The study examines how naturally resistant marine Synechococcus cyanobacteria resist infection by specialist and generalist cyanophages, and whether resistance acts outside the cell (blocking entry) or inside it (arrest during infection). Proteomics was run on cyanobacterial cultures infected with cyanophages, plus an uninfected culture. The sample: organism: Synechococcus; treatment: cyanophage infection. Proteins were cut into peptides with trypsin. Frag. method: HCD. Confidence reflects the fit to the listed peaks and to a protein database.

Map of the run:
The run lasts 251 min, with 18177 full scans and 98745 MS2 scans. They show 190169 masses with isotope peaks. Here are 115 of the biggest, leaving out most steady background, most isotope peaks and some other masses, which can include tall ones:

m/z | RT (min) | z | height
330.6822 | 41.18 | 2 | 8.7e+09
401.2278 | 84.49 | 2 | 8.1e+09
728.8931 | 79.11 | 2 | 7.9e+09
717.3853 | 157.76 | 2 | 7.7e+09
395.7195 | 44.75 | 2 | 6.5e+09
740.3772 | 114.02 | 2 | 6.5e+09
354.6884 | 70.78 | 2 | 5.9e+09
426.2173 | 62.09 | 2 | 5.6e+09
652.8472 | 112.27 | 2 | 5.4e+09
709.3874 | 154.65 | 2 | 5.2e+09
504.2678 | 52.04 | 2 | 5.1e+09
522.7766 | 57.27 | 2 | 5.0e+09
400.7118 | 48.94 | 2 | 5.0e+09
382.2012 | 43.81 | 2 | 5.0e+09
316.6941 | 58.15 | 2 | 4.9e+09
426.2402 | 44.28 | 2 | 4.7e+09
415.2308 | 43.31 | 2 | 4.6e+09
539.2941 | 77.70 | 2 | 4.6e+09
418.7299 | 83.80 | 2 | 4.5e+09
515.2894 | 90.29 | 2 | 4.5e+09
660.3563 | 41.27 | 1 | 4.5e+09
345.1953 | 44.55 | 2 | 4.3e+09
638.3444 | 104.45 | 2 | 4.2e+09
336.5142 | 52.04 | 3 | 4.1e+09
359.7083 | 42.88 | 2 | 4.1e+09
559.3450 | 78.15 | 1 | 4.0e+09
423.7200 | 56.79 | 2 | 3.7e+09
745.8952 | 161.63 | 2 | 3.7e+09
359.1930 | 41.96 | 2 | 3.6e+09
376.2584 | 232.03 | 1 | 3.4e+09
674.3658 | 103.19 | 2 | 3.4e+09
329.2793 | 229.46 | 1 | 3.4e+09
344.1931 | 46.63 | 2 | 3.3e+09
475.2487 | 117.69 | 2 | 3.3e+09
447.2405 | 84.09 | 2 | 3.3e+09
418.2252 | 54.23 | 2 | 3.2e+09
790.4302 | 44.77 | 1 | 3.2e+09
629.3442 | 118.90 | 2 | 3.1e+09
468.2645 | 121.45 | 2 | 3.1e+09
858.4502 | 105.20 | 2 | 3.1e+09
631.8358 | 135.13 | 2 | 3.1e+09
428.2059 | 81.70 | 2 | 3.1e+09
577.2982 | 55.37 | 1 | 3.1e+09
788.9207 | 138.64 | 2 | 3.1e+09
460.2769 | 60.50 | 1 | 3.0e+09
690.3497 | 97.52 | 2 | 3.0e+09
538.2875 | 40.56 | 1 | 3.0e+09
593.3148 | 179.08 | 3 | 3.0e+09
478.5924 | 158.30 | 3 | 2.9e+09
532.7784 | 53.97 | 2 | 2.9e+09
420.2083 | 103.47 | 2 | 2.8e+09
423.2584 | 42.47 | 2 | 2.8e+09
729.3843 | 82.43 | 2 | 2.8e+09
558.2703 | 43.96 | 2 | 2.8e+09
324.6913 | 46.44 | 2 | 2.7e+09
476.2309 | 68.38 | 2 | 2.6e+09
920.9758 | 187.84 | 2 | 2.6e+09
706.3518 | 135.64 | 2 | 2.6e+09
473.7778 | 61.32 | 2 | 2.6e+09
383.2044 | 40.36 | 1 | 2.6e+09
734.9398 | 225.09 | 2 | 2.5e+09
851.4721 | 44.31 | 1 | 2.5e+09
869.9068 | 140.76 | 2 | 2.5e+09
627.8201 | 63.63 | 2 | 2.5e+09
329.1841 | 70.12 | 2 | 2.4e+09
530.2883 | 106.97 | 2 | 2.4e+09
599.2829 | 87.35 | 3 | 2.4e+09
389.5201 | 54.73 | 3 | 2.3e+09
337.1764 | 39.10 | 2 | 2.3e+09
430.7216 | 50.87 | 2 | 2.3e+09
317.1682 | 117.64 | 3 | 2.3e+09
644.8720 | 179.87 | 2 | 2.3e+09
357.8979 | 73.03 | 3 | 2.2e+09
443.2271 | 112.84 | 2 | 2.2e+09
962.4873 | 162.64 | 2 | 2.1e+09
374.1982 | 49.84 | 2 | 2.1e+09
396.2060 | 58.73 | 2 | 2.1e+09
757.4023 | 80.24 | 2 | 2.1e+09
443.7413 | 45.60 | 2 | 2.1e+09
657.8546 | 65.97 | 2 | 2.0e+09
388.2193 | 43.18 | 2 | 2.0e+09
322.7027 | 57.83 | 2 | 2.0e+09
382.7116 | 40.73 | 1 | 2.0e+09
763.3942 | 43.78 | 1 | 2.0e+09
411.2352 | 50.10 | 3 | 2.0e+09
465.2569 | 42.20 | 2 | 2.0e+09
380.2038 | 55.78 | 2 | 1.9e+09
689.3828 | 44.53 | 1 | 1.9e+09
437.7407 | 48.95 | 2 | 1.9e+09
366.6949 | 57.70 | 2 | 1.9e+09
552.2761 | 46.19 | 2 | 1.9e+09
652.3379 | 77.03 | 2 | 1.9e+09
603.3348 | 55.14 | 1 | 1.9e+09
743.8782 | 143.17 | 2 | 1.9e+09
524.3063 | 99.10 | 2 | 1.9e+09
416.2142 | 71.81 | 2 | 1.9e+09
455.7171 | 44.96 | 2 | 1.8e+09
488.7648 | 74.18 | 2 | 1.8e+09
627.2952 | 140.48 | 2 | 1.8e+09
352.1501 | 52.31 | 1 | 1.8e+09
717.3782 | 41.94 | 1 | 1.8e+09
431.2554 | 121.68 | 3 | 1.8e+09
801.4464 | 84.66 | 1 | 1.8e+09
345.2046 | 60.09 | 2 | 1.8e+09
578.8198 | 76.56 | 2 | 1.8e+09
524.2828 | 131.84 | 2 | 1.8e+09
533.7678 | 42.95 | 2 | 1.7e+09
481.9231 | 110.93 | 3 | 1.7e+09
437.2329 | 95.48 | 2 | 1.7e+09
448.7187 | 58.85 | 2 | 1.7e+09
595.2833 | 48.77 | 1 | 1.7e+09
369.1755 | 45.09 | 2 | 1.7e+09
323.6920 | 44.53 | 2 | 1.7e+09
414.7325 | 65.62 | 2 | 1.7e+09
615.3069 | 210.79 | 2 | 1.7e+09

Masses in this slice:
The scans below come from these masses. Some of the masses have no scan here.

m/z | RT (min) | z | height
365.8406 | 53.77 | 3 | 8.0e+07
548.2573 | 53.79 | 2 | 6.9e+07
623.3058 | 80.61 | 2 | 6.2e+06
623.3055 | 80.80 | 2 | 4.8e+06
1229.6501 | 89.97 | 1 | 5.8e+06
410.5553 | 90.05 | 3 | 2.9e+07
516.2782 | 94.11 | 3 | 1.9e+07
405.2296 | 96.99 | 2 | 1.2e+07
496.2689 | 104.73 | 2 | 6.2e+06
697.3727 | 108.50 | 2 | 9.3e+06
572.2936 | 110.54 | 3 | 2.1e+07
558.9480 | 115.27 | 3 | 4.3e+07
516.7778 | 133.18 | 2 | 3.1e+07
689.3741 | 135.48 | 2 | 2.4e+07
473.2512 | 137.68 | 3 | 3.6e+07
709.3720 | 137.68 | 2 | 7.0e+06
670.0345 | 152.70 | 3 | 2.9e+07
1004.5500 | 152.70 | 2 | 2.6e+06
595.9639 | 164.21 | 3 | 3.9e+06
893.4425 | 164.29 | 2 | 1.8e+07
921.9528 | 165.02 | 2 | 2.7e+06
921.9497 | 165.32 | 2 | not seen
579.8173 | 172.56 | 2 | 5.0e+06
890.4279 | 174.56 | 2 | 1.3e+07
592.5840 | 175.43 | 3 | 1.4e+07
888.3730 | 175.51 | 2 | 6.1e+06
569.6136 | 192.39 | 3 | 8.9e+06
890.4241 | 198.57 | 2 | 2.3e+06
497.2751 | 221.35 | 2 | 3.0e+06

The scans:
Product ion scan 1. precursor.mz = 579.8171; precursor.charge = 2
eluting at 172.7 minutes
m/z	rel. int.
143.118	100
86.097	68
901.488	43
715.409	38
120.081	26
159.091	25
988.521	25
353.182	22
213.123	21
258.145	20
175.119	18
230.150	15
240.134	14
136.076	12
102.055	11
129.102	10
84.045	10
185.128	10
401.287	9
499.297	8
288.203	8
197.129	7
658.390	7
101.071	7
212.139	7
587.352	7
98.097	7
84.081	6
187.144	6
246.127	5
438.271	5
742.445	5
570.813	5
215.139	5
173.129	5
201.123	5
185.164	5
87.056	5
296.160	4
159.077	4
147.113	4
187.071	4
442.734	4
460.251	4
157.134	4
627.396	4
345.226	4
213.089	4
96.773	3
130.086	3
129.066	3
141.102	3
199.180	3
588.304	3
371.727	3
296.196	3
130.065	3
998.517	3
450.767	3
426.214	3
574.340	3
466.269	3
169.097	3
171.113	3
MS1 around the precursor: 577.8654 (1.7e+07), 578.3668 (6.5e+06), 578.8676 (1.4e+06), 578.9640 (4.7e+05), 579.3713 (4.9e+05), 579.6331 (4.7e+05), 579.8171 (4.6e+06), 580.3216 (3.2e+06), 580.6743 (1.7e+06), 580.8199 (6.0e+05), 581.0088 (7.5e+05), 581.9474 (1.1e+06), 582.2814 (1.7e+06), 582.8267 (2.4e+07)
Fragment ions: 175.119 y1, 288.203 y2, 401.287 y3, 587.352 y5, 658.390 y6, 715.409 y7, 901.488 y8, 988.521 y9, 171.113 b1, 258.145 b2, 442.734 y8-NH3++, 240.134 b2-H2O, 426.214 b3-H2O, 143.118 a1, 230.150 a2, 570.813 precursor-H2O++, 101.071 int(GA-CO), 129.066 int(GA), 159.077 int(AD-CO), 187.071 int(AD), 86.097 imm. L/I, 159.091 imm. W
Call: (cam)-LSWGAADILR
Estimated confidence: 85%

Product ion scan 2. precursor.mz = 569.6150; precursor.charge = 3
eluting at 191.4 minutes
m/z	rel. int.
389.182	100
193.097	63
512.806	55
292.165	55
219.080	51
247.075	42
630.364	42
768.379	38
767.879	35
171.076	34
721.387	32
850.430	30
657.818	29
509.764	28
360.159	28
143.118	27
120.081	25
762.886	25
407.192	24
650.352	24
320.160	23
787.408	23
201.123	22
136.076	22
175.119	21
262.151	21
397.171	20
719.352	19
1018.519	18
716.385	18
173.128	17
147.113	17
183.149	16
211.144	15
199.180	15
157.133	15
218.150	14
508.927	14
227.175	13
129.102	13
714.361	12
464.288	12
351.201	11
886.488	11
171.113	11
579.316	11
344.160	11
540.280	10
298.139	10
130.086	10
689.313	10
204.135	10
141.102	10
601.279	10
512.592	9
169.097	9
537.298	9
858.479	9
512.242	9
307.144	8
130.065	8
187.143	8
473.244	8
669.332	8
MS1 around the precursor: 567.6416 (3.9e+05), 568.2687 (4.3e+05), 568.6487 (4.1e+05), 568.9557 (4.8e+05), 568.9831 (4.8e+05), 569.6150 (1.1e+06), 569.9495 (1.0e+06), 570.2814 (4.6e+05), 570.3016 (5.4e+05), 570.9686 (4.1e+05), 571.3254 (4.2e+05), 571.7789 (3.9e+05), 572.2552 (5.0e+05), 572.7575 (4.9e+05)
Fragment ions: 147.113 y1, 218.150 y2, 464.288 y4, 579.316 y5, 650.352 y6, 721.387 y7, 850.430 y8, 1018.519 y10, 509.764 y10++, 247.075 b2, 360.159 b3, 473.244 b4, 689.313 b6, 129.102 y1-H2O, 130.086 y1-NH3, 201.123 y2-NH3, 219.080 a2, 298.139 int(PAE), 120.081 imm. F
Call: DMLLTDPAEAADFVAK
Estimated confidence: 99%

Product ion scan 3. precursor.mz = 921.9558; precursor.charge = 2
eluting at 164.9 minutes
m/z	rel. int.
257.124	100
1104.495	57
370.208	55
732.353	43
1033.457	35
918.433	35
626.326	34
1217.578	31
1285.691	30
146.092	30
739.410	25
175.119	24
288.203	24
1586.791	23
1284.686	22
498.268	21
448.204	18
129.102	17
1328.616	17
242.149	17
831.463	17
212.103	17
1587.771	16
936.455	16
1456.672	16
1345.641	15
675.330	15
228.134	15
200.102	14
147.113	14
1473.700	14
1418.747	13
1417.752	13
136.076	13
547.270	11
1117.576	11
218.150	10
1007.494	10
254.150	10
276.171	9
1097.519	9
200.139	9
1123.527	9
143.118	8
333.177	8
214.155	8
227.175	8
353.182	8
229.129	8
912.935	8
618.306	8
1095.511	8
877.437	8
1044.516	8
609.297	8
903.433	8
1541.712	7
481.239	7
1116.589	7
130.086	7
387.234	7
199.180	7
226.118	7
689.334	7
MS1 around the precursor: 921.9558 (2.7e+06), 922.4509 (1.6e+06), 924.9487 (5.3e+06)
Fragment ions: 147.113 y1, 218.150 y2, 333.177 y3, 448.204 y4, 547.270 y5, 618.306 y6, 675.330 y7, 732.353 y8, 918.433 y9, 1033.457 y10, 1104.495 y11, 1217.578 y12, 609.297 y12++, 1345.641 y13, 1473.700 y14, 1586.791 y15, 257.124 b2, 370.208 b3, 498.268 b4, 626.326 b5, 739.410 b6, 129.102 y1-H2O, 130.086 y1-NH3, 200.139 y2-H2O, 1328.616 y13-NH3, 1456.672 y14-NH3, 353.182 b3-NH3, 481.239 b4-NH3, 229.129 a2, 214.155 int(QL-CO), 228.134 int(GAV), 242.149 int(QL)
Call: (cam)-AQLQQLADWGGAVDDAK
Estimated confidence: 70%

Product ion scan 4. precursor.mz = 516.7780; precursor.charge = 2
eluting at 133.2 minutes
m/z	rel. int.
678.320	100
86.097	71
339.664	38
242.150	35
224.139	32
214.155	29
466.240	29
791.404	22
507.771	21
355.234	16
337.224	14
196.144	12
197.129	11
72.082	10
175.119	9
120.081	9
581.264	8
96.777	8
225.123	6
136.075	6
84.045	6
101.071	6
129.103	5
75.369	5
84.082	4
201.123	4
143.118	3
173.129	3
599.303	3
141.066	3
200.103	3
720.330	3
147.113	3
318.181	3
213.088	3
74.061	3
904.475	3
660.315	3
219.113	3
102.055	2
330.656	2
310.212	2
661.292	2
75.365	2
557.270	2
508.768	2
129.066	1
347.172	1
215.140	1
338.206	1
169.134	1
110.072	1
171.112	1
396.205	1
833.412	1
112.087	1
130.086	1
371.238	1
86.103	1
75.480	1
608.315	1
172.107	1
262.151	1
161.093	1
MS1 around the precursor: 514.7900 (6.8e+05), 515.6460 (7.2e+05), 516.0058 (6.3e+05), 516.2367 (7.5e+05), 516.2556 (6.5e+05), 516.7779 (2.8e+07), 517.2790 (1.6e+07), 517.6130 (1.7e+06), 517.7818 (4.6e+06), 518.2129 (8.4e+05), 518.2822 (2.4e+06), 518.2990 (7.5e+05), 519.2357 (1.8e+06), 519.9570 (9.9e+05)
Fragment ions: 175.119 y1, 262.151 y2, 466.240 y4, 581.264 y5, 678.320 y6, 339.664 y6++, 791.404 y7, 396.205 y7++, 242.150 b2, 355.234 b3, 660.315 y6-H2O, 661.292 y6-NH3, 330.656 y6-H2O++, 224.139 b2-H2O, 225.123 b2-NH3, 337.224 b3-H2O, 338.206 b3-NH3, 101.071 a1, 214.155 a2, 507.771 precursor-H2O++, 213.088 int(PD), 84.045 imm. Q-NH3, 86.097 imm. L/I, 112.087 imm. R-NH3, 120.081 imm. F
Call: QLIPDGFSR
Estimated confidence: 99%

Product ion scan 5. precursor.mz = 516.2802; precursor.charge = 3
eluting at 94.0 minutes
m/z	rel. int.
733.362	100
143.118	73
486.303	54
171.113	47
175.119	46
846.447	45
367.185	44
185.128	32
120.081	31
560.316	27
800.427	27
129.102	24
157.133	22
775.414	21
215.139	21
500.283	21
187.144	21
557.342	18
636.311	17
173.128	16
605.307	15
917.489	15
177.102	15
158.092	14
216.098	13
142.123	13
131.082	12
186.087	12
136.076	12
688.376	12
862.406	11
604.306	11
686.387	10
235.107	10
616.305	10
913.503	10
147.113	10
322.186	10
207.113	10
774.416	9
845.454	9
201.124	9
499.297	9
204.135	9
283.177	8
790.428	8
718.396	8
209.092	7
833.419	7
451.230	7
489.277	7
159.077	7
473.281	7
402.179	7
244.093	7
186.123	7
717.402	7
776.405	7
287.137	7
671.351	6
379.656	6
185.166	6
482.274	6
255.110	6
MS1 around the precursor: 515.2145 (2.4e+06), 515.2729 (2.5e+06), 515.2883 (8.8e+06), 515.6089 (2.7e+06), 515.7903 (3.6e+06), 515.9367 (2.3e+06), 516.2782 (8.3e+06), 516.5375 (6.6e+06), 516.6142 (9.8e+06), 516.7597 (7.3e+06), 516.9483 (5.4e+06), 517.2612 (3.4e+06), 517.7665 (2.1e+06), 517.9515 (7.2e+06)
Fragment ions: 147.113 y1, 204.135 y2, 486.303 y4, 557.342 y5, 686.387 y6, 800.427 y7, 913.503 y8, 215.139 b2, 129.102 y1-H2O, 186.123 y2-H2O, 616.305 b6-H2O, 187.144 a2, 120.081 imm. F
Call: LTNASFINEAPK(cam)GK
Estimated confidence: 75%

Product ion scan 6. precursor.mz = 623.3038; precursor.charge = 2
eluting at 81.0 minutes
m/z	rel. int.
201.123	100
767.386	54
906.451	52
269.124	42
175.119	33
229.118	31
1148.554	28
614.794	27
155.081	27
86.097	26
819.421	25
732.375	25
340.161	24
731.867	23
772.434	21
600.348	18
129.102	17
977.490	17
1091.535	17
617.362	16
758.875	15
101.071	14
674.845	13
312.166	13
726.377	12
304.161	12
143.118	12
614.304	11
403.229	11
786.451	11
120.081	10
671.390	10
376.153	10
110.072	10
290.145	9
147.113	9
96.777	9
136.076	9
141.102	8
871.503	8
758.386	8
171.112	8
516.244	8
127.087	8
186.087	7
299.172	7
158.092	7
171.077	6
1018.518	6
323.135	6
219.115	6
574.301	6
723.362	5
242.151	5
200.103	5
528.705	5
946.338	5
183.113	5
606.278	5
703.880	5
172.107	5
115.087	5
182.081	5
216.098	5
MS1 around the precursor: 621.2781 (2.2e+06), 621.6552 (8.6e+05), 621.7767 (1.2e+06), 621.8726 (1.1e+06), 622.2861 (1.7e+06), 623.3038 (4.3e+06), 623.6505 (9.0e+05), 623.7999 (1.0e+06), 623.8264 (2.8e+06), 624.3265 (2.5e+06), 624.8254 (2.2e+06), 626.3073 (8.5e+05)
Fragment ions: 175.119 y1, 304.161 y2, 403.229 y3, 617.362 y5, 819.421 y7, 906.451 y8, 977.490 y9, 1091.535 y10, 1148.554 y11, 155.081 b2, 269.124 b3, 340.161 b4, 158.092 y1-NH3, 323.135 b4-NH3, 127.087 a2, 312.166 a4, 614.304 precursor-H2O++, 614.794 precursor-NH3++, 186.087 int(NA), 201.123 int(VE-CO), 229.118 int(VE), 86.097 imm. L/I
Call: PGNASSDTIVER
Estimated confidence: 90%

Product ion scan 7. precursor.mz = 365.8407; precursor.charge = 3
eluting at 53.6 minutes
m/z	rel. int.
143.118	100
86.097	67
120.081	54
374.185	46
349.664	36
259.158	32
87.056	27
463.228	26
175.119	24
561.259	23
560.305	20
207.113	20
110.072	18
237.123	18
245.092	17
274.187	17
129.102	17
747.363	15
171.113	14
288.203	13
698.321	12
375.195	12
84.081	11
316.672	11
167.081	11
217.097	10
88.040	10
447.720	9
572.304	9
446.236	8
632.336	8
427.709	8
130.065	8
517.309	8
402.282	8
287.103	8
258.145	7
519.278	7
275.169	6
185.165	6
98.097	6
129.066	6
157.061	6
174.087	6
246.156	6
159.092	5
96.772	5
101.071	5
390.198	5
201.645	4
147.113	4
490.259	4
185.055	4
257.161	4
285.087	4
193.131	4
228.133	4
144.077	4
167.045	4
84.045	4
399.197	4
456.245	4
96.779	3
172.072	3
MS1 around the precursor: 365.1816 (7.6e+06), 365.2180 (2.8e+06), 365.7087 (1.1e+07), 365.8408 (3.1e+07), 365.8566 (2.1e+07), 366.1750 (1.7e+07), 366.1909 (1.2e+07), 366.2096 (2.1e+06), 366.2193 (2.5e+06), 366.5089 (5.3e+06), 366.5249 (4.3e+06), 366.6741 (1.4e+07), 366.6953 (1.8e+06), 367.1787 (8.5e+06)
Fragment ions: 175.119 y1, 274.187 y2, 402.282 y3, 201.645 y3++, 517.309 y4, 259.158 y4++, 632.336 y5, 316.672 y5++, 747.363 y6, 374.185 y6++, 447.720 y7++, 257.161 y2-NH3, 193.131 y3-NH3++, 185.055 b2-NH3, 87.056 a1, 174.087 a2, 84.081 imm. K-NH3, 88.040 imm. D, 120.081 imm. F
Call: NSFDDDKVR
Estimated confidence: 99%

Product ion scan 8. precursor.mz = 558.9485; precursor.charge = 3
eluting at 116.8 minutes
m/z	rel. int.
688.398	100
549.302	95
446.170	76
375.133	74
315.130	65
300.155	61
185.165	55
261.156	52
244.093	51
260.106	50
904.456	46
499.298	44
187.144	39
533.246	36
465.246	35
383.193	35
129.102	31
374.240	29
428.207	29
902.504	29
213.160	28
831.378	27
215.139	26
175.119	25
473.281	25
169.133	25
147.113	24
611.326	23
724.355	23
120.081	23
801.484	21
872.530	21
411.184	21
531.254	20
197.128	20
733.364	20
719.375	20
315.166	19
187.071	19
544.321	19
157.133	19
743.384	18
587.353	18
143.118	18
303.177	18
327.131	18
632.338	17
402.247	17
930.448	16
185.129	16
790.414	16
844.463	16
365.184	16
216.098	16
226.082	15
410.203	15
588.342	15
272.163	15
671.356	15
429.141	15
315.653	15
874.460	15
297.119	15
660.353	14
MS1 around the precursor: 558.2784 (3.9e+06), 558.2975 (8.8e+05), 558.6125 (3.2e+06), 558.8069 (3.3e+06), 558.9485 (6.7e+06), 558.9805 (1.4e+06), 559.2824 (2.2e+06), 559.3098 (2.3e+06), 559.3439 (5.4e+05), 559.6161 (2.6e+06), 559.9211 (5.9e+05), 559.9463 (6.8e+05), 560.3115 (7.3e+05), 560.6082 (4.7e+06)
Fragment ions: 175.119 y1, 402.247 y3, 499.298 y4, 831.378 y7, 930.448 y8, 533.246 b4, 315.653 b5++, 743.384 b6, 120.081 imm. F
Call: FRDNPLVC(cam)GDPNIR via the M+2 peak
Estimated confidence: 90%

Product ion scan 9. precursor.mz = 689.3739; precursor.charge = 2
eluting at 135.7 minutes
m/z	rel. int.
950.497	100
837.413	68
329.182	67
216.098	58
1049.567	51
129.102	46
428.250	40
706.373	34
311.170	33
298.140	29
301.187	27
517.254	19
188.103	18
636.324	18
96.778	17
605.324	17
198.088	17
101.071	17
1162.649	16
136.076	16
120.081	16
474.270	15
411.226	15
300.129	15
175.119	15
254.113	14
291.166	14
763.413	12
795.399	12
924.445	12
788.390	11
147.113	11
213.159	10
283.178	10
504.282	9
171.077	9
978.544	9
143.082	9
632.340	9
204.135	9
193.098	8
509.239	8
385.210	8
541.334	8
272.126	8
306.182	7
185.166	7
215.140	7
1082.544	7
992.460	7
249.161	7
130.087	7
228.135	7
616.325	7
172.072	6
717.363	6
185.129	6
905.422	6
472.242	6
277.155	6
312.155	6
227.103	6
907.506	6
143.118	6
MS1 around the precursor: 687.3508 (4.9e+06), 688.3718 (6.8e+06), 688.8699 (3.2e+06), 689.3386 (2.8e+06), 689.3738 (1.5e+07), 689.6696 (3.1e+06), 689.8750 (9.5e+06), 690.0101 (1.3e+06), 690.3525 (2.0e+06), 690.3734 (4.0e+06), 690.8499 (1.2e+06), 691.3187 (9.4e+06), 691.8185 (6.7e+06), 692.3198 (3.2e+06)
Fragment ions: 147.113 y1, 291.166 y3, 605.324 y6, 706.373 y7, 837.413 y8, 950.497 y9, 1049.567 y10, 1162.649 y11, 216.098 b2, 329.182 b3, 428.250 b4, 541.334 b5, 129.102 y1-H2O, 130.087 y1-NH3, 198.088 b2-H2O, 311.170 b3-H2O, 312.155 b3-NH3, 411.226 b4-NH3, 188.103 a2, 301.187 a3, 185.166 int(LV-CO), 213.159 int(LV), 215.140 int(TL), 228.135 int(NI)
Call: NTLVIMTSNIGSK
Estimated confidence: 99%

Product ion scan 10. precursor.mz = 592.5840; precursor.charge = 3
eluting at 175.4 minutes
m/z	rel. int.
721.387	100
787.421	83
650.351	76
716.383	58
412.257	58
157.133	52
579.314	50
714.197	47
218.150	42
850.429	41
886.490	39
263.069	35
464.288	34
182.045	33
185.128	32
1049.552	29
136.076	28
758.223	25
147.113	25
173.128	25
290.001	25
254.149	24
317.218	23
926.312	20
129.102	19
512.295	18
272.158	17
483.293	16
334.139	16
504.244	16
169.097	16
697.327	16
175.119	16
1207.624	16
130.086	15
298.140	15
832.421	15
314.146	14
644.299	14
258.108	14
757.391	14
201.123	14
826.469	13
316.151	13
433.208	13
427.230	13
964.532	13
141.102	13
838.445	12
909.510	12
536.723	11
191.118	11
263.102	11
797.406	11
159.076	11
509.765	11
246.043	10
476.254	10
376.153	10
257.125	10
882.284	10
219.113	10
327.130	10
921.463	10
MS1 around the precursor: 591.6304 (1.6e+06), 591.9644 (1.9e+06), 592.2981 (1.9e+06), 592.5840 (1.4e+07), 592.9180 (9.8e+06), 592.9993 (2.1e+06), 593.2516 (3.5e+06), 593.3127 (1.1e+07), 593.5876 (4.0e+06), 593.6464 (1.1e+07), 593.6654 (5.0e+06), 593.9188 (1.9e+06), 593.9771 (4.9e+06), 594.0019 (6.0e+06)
Compared with scan 2, the neutral mass is about 68.91 Da heavier. Recurring here: scan 2's y1, y2, y4, y5, y6, y7, y8 and y10++. Shifted by that mass: that scan's b6 to 758.223.
Fragment ions: 147.113 y1, 218.150 y2, 317.218 y3, 464.288 y4, 579.314 y5, 650.351 y6, 721.387 y7, 850.429 y8, 921.463 y9, 509.765 y10++, 263.069 b2, 376.153 b3, 758.223 b6, 926.312 b8, 129.102 y1-H2O, 130.086 y1-NH3, 201.123 y2-NH3, 832.421 y8-H2O, 258.108 int(AAD), 298.140 int(PAE), 334.139 int(ADF), 433.208 int(ADFV)
Call: DM(ox)LLTDPAEAADFVAK + an iron(III) ion in place of three protons (+52.911 Da) (site open)
Estimated confidence: 90%

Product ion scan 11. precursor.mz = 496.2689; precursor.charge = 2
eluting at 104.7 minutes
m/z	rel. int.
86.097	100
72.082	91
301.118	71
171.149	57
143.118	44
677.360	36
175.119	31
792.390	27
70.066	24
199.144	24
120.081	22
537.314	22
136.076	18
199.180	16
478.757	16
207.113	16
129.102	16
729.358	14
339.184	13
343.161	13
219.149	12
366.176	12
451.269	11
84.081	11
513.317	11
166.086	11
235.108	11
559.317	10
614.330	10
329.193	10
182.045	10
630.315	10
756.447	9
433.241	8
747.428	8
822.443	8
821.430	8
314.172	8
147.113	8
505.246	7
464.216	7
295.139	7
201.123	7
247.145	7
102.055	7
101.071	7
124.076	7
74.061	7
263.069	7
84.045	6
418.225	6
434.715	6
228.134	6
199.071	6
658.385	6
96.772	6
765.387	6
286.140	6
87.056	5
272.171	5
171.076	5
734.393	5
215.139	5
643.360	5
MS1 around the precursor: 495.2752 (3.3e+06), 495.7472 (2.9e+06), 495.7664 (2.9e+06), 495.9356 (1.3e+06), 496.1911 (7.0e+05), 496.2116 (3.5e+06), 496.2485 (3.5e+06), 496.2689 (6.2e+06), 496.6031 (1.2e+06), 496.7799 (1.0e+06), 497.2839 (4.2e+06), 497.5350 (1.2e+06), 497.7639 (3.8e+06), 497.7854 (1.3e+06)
Fragment ions: 147.113 y1, 433.241 y5, 677.360 y7, 339.184 y7++, 792.390 y8, 199.144 b2, 314.172 b3, 129.102 y1-H2O, 201.123 y2-NH3, 171.149 a2, 70.066 imm. P, 72.082 imm. V, 74.061 imm. T, 84.081 imm. K-NH3, 120.081 imm. F
Call: VVDPFGTGAK via the M+1 peak
Estimated confidence: 50%

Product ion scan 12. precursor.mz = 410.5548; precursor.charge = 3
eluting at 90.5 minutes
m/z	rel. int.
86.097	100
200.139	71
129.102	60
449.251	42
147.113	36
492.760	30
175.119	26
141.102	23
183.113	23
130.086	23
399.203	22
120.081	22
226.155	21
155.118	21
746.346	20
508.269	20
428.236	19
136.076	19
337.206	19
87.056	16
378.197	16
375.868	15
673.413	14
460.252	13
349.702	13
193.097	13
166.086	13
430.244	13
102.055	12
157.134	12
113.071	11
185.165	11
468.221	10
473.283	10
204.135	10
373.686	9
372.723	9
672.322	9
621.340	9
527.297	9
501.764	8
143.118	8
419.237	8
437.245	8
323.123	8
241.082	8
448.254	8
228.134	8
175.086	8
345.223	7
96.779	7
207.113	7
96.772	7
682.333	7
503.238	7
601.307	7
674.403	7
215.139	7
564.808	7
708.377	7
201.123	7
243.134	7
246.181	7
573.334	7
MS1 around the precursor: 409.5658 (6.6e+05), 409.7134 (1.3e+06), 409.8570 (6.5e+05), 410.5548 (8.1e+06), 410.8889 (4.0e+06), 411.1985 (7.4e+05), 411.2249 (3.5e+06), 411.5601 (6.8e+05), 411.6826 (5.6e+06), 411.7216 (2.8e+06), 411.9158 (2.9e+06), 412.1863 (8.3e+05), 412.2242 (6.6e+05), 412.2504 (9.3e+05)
Fragment ions: 147.113 y1, 246.181 y2, 448.254 y3, 337.206 y5++, 372.723 y6++, 437.245 y7++, 501.764 y8++, 228.134 b2, 129.102 y1-H2O, 130.086 y1-NH3, 430.244 y3-H2O, 428.236 y7-H2O++, 492.760 y8-H2O++, 87.056 a1, 200.139 a2, 527.297 int(PKW(ox)V), 86.097 imm. L/I, 102.055 imm. E
Call: NLEEAPKW(ox)VK
Estimated confidence: 90%

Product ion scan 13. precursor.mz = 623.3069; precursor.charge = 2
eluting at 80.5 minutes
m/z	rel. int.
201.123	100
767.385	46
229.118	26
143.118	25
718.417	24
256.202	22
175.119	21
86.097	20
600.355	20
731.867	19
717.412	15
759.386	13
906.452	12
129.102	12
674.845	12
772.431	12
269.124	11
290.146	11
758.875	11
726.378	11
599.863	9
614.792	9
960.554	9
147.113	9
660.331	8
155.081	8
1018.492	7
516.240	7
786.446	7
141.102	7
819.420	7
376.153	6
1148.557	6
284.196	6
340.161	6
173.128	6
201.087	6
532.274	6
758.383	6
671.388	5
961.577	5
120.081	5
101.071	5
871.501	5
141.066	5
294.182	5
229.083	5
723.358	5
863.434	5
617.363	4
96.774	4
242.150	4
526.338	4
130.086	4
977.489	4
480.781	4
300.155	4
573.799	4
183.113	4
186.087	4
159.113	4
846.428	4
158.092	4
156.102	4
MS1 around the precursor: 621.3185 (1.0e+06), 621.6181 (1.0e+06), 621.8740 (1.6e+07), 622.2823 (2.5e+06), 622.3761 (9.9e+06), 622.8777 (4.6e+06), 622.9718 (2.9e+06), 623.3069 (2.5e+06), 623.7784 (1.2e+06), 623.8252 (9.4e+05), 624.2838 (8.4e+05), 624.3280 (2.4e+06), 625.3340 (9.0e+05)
The same precursor as scan 6 and at about the same time. Shared peaks include that scan's b3, b4, y1, y5, y7, y8, y9 and y11.
Fragment ions: 175.119 y1, 617.363 y5, 819.420 y7, 906.452 y8, 977.489 y9, 1148.557 y11, 155.081 b2, 269.124 b3, 340.161 b4, 158.092 y1-NH3, 614.792 precursor-NH3++, 86.097 imm. L/I
Call: PGNASSDTIVER
Estimated confidence: 99%

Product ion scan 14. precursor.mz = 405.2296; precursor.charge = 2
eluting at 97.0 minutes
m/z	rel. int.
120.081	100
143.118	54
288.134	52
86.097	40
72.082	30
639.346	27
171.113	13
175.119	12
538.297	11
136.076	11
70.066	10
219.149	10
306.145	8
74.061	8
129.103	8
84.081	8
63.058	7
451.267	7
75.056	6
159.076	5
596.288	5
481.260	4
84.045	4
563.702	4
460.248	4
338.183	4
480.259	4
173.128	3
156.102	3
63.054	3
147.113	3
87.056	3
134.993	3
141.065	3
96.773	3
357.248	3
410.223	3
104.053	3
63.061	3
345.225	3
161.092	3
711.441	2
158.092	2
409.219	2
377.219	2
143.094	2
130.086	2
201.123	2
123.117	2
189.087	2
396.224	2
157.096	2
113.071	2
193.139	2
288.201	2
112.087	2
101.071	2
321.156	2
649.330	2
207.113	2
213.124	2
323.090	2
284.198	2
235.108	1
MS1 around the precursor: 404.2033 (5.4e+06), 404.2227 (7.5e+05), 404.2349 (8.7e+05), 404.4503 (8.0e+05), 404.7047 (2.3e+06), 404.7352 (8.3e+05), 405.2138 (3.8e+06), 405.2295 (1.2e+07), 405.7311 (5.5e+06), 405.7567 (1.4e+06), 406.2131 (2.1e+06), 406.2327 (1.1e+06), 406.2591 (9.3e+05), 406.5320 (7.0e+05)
Fragment ions: 175.119 y1, 338.183 y2, 451.267 y3, 538.297 y4, 159.076 b2, 158.092 y1-NH3, 321.156 y2-NH3, 141.065 b2-H2O, 396.224 precursor-H2O++, 86.097 imm. L/I, 112.087 imm. R-NH3, 136.076 imm. Y
Call: SALSLYR
Estimated confidence: 95%

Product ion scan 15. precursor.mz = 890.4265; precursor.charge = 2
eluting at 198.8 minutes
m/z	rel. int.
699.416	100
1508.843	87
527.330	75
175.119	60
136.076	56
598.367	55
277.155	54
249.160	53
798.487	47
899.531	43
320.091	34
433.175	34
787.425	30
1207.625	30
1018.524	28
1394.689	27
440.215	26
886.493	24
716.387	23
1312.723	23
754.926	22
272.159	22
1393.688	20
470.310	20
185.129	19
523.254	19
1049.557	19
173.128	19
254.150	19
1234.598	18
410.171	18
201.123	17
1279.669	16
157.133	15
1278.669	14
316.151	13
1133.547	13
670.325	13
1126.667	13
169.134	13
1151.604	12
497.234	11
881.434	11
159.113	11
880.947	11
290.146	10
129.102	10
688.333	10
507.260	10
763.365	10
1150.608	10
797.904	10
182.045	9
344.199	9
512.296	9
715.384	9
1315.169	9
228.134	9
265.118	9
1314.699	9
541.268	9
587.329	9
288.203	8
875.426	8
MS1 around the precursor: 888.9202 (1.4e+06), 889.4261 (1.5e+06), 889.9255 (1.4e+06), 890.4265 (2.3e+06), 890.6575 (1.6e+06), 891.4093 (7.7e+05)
Fragment ions: 1018.524 y10, 1133.547 y11, 1234.598 y12, 320.091 b2, 433.175 b3, 129.102 y1-H2O, 201.123 y2-NH3
Call: (cam)-DM(ox)LLTDPAEAADFVAK
Estimated confidence: 30%
Runners-up: D(cam)M(ox)LLTDPAEAADFVAK (10%)
Same sequence; the site is what is uncertain.

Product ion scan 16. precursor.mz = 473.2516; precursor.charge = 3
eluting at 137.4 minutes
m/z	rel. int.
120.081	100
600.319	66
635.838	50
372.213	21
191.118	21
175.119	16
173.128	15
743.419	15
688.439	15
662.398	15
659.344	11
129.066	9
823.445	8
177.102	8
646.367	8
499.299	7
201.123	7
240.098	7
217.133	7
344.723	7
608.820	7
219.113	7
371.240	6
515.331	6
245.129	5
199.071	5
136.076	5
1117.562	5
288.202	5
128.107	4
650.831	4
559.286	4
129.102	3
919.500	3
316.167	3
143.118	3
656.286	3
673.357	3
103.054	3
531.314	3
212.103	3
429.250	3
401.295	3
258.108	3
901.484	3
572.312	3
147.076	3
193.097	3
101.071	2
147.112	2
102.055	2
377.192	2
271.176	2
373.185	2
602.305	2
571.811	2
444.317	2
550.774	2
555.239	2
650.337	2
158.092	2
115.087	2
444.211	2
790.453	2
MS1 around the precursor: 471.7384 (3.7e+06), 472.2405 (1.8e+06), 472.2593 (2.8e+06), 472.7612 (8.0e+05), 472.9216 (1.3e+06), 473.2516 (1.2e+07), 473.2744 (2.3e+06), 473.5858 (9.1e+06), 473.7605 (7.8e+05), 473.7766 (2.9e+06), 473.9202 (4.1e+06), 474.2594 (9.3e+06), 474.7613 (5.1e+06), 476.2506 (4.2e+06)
Fragment ions: 175.119 y1, 288.202 y2, 823.445 y6, 571.811 y8++, 600.319 y9++, 635.838 y10++, 219.113 b2, 158.092 y1-NH3, 271.176 y2-NH3, 191.118 a2, 129.066 int(AG), 373.185 int(PQF), 377.192 int(GYR), 101.071 imm. Q, 120.081 imm. F, 136.076 imm. Y, 572.312 y8++ isotope
Call: FAGYRPQFYIR
Estimated confidence: 99%

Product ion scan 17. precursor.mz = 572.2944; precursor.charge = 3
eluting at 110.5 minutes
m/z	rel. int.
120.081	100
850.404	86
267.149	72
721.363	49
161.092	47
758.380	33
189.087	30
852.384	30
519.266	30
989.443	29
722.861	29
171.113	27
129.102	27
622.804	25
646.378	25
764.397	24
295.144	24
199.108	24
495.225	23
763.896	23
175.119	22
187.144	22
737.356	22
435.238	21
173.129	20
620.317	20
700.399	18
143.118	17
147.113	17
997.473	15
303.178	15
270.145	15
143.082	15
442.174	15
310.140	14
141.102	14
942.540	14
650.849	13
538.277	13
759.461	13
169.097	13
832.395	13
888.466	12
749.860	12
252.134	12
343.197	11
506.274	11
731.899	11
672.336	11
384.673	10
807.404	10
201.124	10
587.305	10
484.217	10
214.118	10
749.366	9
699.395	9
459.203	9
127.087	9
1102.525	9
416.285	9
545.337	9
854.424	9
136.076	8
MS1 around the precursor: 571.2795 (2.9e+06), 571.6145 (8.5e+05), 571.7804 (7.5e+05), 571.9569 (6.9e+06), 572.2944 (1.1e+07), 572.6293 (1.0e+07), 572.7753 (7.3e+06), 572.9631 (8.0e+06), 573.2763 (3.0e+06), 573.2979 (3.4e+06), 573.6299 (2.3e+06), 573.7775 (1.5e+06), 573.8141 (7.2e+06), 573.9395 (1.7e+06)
Fragment ions: 147.113 y1, 173.129 y3++, 416.285 y4, 646.378 y6, 759.461 y7, 650.849 y12++, 763.896 y14++, 189.087 b2, 129.102 y1-H2O, 731.899 y14-CH4SO++, 161.092 a2, 764.397 y14++ isotope
Call: TSPEHASVM(ox)ITEAVVK
Estimated confidence: 98%
Looks chimeric with: FFETNAPYR (2+), giving 175.119 y1, 295.144 b2, 435.238 y3, 506.274 y4, 620.317 y5, 721.363 y6, 850.404 y7, 997.473 y8

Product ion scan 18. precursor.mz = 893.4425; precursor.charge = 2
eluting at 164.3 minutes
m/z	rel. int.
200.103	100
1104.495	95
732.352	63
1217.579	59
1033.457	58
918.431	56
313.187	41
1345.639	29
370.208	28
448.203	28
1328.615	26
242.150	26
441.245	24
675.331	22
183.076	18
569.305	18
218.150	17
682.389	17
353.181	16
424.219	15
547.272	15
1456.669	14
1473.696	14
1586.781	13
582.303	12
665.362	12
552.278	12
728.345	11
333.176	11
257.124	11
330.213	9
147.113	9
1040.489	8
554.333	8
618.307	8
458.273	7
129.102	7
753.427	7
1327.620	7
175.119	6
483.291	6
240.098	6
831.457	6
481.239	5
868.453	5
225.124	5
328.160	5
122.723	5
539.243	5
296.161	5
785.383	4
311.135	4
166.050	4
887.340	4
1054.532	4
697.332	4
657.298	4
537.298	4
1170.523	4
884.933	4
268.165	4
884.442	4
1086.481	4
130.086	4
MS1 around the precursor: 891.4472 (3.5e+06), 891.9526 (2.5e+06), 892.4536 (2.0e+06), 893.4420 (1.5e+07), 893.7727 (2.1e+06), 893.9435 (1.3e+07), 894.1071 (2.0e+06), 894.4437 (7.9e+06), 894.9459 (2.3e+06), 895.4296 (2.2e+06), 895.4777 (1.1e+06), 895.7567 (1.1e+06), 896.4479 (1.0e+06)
Fragment ions: 147.113 y1, 218.150 y2, 333.176 y3, 448.203 y4, 547.272 y5, 618.307 y6, 675.331 y7, 732.352 y8, 918.431 y9, 1033.457 y10, 1104.495 y11, 1217.579 y12, 1345.639 y13, 1473.696 y14, 1586.781 y15, 200.103 b2, 313.187 b3, 441.245 b4, 569.305 b5, 682.389 b6, 753.427 b7, 868.453 b8, 1054.532 b9, 129.102 y1-H2O, 130.086 y1-NH3, 1086.481 y11-H2O, 1327.620 y13-H2O, 1328.615 y13-NH3, 1456.669 y14-NH3, 728.345 y14-H2O++, 785.383 y15-NH3++, 183.076 b2-NH3, 296.161 b3-NH3, 424.219 b4-NH3, 552.278 b5-NH3, 665.362 b6-NH3, 884.442 precursor-H2O++, 884.933 precursor-NH3++, 242.150 int(QL), 257.124 int(QQ), 370.208 int(QLQ), 483.291 int(LQQL)
Call: AQLQQLADWGGAVDDAK
Estimated confidence: 99%

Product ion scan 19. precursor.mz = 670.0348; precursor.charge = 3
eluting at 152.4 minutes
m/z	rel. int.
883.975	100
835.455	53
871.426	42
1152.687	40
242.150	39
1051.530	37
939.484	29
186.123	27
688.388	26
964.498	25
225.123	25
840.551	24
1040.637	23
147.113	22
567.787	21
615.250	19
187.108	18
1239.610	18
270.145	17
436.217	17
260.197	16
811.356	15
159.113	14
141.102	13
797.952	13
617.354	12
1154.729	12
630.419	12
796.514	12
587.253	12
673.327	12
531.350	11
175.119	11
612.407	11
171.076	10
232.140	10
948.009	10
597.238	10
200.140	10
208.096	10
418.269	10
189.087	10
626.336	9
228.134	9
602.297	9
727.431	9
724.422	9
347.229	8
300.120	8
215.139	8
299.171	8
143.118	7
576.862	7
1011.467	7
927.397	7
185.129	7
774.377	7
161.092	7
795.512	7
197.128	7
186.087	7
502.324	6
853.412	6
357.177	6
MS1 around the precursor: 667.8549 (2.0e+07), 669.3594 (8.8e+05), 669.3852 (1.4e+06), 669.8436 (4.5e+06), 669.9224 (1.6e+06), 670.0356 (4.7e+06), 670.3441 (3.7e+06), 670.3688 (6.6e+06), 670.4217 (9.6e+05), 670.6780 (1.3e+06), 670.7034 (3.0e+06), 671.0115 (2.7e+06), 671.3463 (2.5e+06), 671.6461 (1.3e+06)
Fragment ions: 147.113 y1, 260.197 y2, 347.229 y3, 418.269 y4, 531.350 y5, 630.419 y6, 840.551 y8, 724.422 y14++, 797.952 y15++, 883.975 y17++, 948.009 y18++, 242.150 b2, 299.171 b3, 612.407 y6-H2O, 939.484 y18-NH3++, 225.123 b2-NH3
Call: LQGDFASHPSQPLVIASLK
Estimated confidence: 99%

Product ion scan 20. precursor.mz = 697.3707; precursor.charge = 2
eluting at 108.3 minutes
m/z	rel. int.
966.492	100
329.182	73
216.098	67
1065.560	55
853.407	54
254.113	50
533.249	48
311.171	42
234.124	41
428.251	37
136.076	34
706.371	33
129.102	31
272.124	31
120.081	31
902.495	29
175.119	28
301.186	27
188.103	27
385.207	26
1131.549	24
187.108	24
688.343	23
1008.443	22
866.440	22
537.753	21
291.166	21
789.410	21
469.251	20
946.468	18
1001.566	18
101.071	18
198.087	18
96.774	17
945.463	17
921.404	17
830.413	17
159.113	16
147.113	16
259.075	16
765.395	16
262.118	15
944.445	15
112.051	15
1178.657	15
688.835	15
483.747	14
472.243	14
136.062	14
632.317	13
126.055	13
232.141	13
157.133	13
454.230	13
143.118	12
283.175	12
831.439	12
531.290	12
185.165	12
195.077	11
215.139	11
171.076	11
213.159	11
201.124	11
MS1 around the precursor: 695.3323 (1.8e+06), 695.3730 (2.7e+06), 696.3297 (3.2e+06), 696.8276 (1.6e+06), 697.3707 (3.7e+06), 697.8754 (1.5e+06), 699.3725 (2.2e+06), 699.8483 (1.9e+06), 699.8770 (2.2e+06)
Compared with scan 9, this peptide measures about 15.99 Da heavier. The peaks in common include scan 9's b2, b3, b4, y1, y3 and y7. Shifted by that mass: scan 9's y8 to 853.407, y9 to 966.492, y10 to 1065.560.
Fragment ions: 147.113 y1, 291.166 y3, 706.371 y7, 853.407 y8, 966.492 y9, 483.747 y9++, 1065.560 y10, 216.098 b2, 329.182 b3, 428.251 b4, 789.410 b7, 129.102 y1-H2O, 902.495 y9-CH4SO, 1001.566 y10-CH4SO, 198.087 b2-H2O, 311.171 b3-H2O, 188.103 a2, 301.186 a3
Call: NTLVIM(ox)TSNIGSK
Estimated confidence: 99%

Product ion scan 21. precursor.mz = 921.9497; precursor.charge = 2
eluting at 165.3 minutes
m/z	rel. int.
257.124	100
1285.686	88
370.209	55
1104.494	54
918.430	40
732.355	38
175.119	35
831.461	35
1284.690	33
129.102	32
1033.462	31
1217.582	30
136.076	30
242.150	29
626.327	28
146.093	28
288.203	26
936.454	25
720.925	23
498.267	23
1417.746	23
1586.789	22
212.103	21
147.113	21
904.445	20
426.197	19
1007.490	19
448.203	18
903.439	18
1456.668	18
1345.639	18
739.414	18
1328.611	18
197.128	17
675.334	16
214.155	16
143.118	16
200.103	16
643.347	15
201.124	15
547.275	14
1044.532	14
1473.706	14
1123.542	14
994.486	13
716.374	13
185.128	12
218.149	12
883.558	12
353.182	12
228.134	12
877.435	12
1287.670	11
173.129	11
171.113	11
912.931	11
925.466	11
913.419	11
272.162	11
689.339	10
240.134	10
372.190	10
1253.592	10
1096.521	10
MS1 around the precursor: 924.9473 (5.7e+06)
Relative to scan 18, this peptide measures about 57.01 Da heavier. The peaks in common include that scan's y8, y9, y10, y11, y12, y13, y14 and y15. Shifted by that mass: scan 18's b2 to 257.124, b3 to 370.209, b4 to 498.267, b5 to 626.327, b6 to 739.414.
Fragment ions: 147.113 y1, 218.149 y2, 448.203 y4, 547.275 y5, 675.334 y7, 732.355 y8, 918.430 y9, 1033.462 y10, 1104.494 y11, 1217.582 y12, 1345.639 y13, 1473.706 y14, 1586.789 y15, 257.124 b2, 370.209 b3, 498.267 b4, 626.327 b5, 739.414 b6, 925.466 b8, 129.102 y1-H2O, 201.124 y2-NH3, 1328.611 y13-NH3, 1456.668 y14-NH3, 353.182 b3-NH3, 143.118 int(AV-CO), 171.113 int(AV), 185.128 int(LA), 214.155 int(QL-CO), 228.134 int(GAV), 242.150 int(QL)
Call: (cam)-AQLQQLADWGGAVDDAK
Estimated confidence: 70%

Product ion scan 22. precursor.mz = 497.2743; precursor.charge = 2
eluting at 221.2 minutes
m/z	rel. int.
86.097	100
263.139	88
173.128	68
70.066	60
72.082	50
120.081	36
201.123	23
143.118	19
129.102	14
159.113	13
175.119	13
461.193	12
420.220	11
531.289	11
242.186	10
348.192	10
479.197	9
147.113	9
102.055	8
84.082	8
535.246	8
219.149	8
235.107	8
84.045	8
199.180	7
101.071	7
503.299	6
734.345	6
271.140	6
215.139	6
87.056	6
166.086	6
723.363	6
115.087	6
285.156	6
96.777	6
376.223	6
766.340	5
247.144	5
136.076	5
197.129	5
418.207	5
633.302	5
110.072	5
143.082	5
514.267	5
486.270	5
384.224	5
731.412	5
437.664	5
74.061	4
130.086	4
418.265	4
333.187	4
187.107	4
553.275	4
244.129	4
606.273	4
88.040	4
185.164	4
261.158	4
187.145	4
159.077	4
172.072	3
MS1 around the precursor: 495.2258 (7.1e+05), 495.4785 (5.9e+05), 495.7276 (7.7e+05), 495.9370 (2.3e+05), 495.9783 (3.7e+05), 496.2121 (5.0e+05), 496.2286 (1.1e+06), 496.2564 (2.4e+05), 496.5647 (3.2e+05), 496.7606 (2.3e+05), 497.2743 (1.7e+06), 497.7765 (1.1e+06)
Fragment ions: 166.086 y1, 263.139 y2, 376.223 y3, 201.123 b2, 348.192 b3, 731.412 b7, 486.270 b5-H2O, 173.128 a2, 172.072 int(GN), 219.149 int(FV-CO), 247.144 int(FV), 261.158 int(IF), 271.140 int(VGN), 285.156 int(GNL), 384.224 int(VGNL), 418.207 int(FVGN), 70.066 imm. P, 72.082 imm. V, 86.097 imm. L/I, 87.056 imm. N, 120.081 imm. F
Call: SIFVGNLPF
Estimated confidence: 95%

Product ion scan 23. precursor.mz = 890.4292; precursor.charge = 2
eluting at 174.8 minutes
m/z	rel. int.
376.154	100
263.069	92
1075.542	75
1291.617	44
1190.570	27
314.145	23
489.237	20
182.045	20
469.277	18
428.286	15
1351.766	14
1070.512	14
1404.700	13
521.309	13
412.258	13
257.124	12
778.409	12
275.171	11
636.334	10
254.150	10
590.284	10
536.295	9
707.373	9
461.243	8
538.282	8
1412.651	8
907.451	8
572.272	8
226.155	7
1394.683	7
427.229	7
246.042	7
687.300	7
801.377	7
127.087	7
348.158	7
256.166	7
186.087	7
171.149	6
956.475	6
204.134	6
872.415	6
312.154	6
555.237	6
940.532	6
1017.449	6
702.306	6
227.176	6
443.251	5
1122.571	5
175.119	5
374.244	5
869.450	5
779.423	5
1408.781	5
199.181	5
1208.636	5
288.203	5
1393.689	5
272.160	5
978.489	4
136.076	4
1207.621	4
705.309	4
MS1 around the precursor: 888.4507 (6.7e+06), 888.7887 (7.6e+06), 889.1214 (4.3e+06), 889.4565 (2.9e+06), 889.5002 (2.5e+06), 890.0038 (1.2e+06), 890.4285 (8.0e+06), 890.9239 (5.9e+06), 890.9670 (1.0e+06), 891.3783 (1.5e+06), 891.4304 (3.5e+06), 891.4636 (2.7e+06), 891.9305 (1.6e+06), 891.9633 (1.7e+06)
Fragment ions: none made
Call: none found

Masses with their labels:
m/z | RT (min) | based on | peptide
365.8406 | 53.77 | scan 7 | NSFDDDKVR
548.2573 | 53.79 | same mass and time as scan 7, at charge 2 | NSFDDDKVR
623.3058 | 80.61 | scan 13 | PGNASSDTIVER
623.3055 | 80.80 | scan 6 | PGNASSDTIVER
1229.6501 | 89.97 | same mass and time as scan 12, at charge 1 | NLEEAPKW(ox)VK
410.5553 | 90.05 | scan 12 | NLEEAPKW(ox)VK
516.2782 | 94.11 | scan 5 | LTNASFINEAPK(cam)GK (uncertain)
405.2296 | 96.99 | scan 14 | SALSLYR
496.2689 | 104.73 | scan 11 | VVDPFGTGAK via the M+1 peak (uncertain)
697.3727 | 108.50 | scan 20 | NTLVIM(ox)TSNIGSK
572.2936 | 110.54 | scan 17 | TSPEHASVM(ox)ITEAVVK
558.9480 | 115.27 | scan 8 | FRDNPLVC(cam)GDPNIR via the M+2 peak
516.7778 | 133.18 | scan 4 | QLIPDGFSR
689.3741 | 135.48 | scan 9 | NTLVIMTSNIGSK
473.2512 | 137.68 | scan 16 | FAGYRPQFYIR
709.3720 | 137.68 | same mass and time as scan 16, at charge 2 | FAGYRPQFYIR
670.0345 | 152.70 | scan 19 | LQGDFASHPSQPLVIASLK
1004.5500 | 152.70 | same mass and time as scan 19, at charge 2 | LQGDFASHPSQPLVIASLK
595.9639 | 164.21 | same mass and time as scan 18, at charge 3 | AQLQQLADWGGAVDDAK
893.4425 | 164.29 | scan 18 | AQLQQLADWGGAVDDAK
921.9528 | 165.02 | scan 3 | (cam)-AQLQQLADWGGAVDDAK (uncertain)
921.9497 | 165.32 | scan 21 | (cam)-AQLQQLADWGGAVDDAK (uncertain)
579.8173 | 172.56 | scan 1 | (cam)-LSWGAADILR
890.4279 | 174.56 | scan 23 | unlabelled
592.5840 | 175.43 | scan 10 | DM(ox)LLTDPAEAADFVAK plus an iron(III) ion in place of three protons (+52.911 Da), site not determined
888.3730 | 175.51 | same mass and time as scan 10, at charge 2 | DM(ox)LLTDPAEAADFVAK and an iron(III) ion in place of three protons (+52.911 Da), position not fixed by the fragments
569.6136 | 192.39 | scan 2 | DMLLTDPAEAADFVAK
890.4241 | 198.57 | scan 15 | (cam)-DM(ox)LLTDPAEAADFVAK (only a guess)
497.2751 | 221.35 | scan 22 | SIFVGNLPF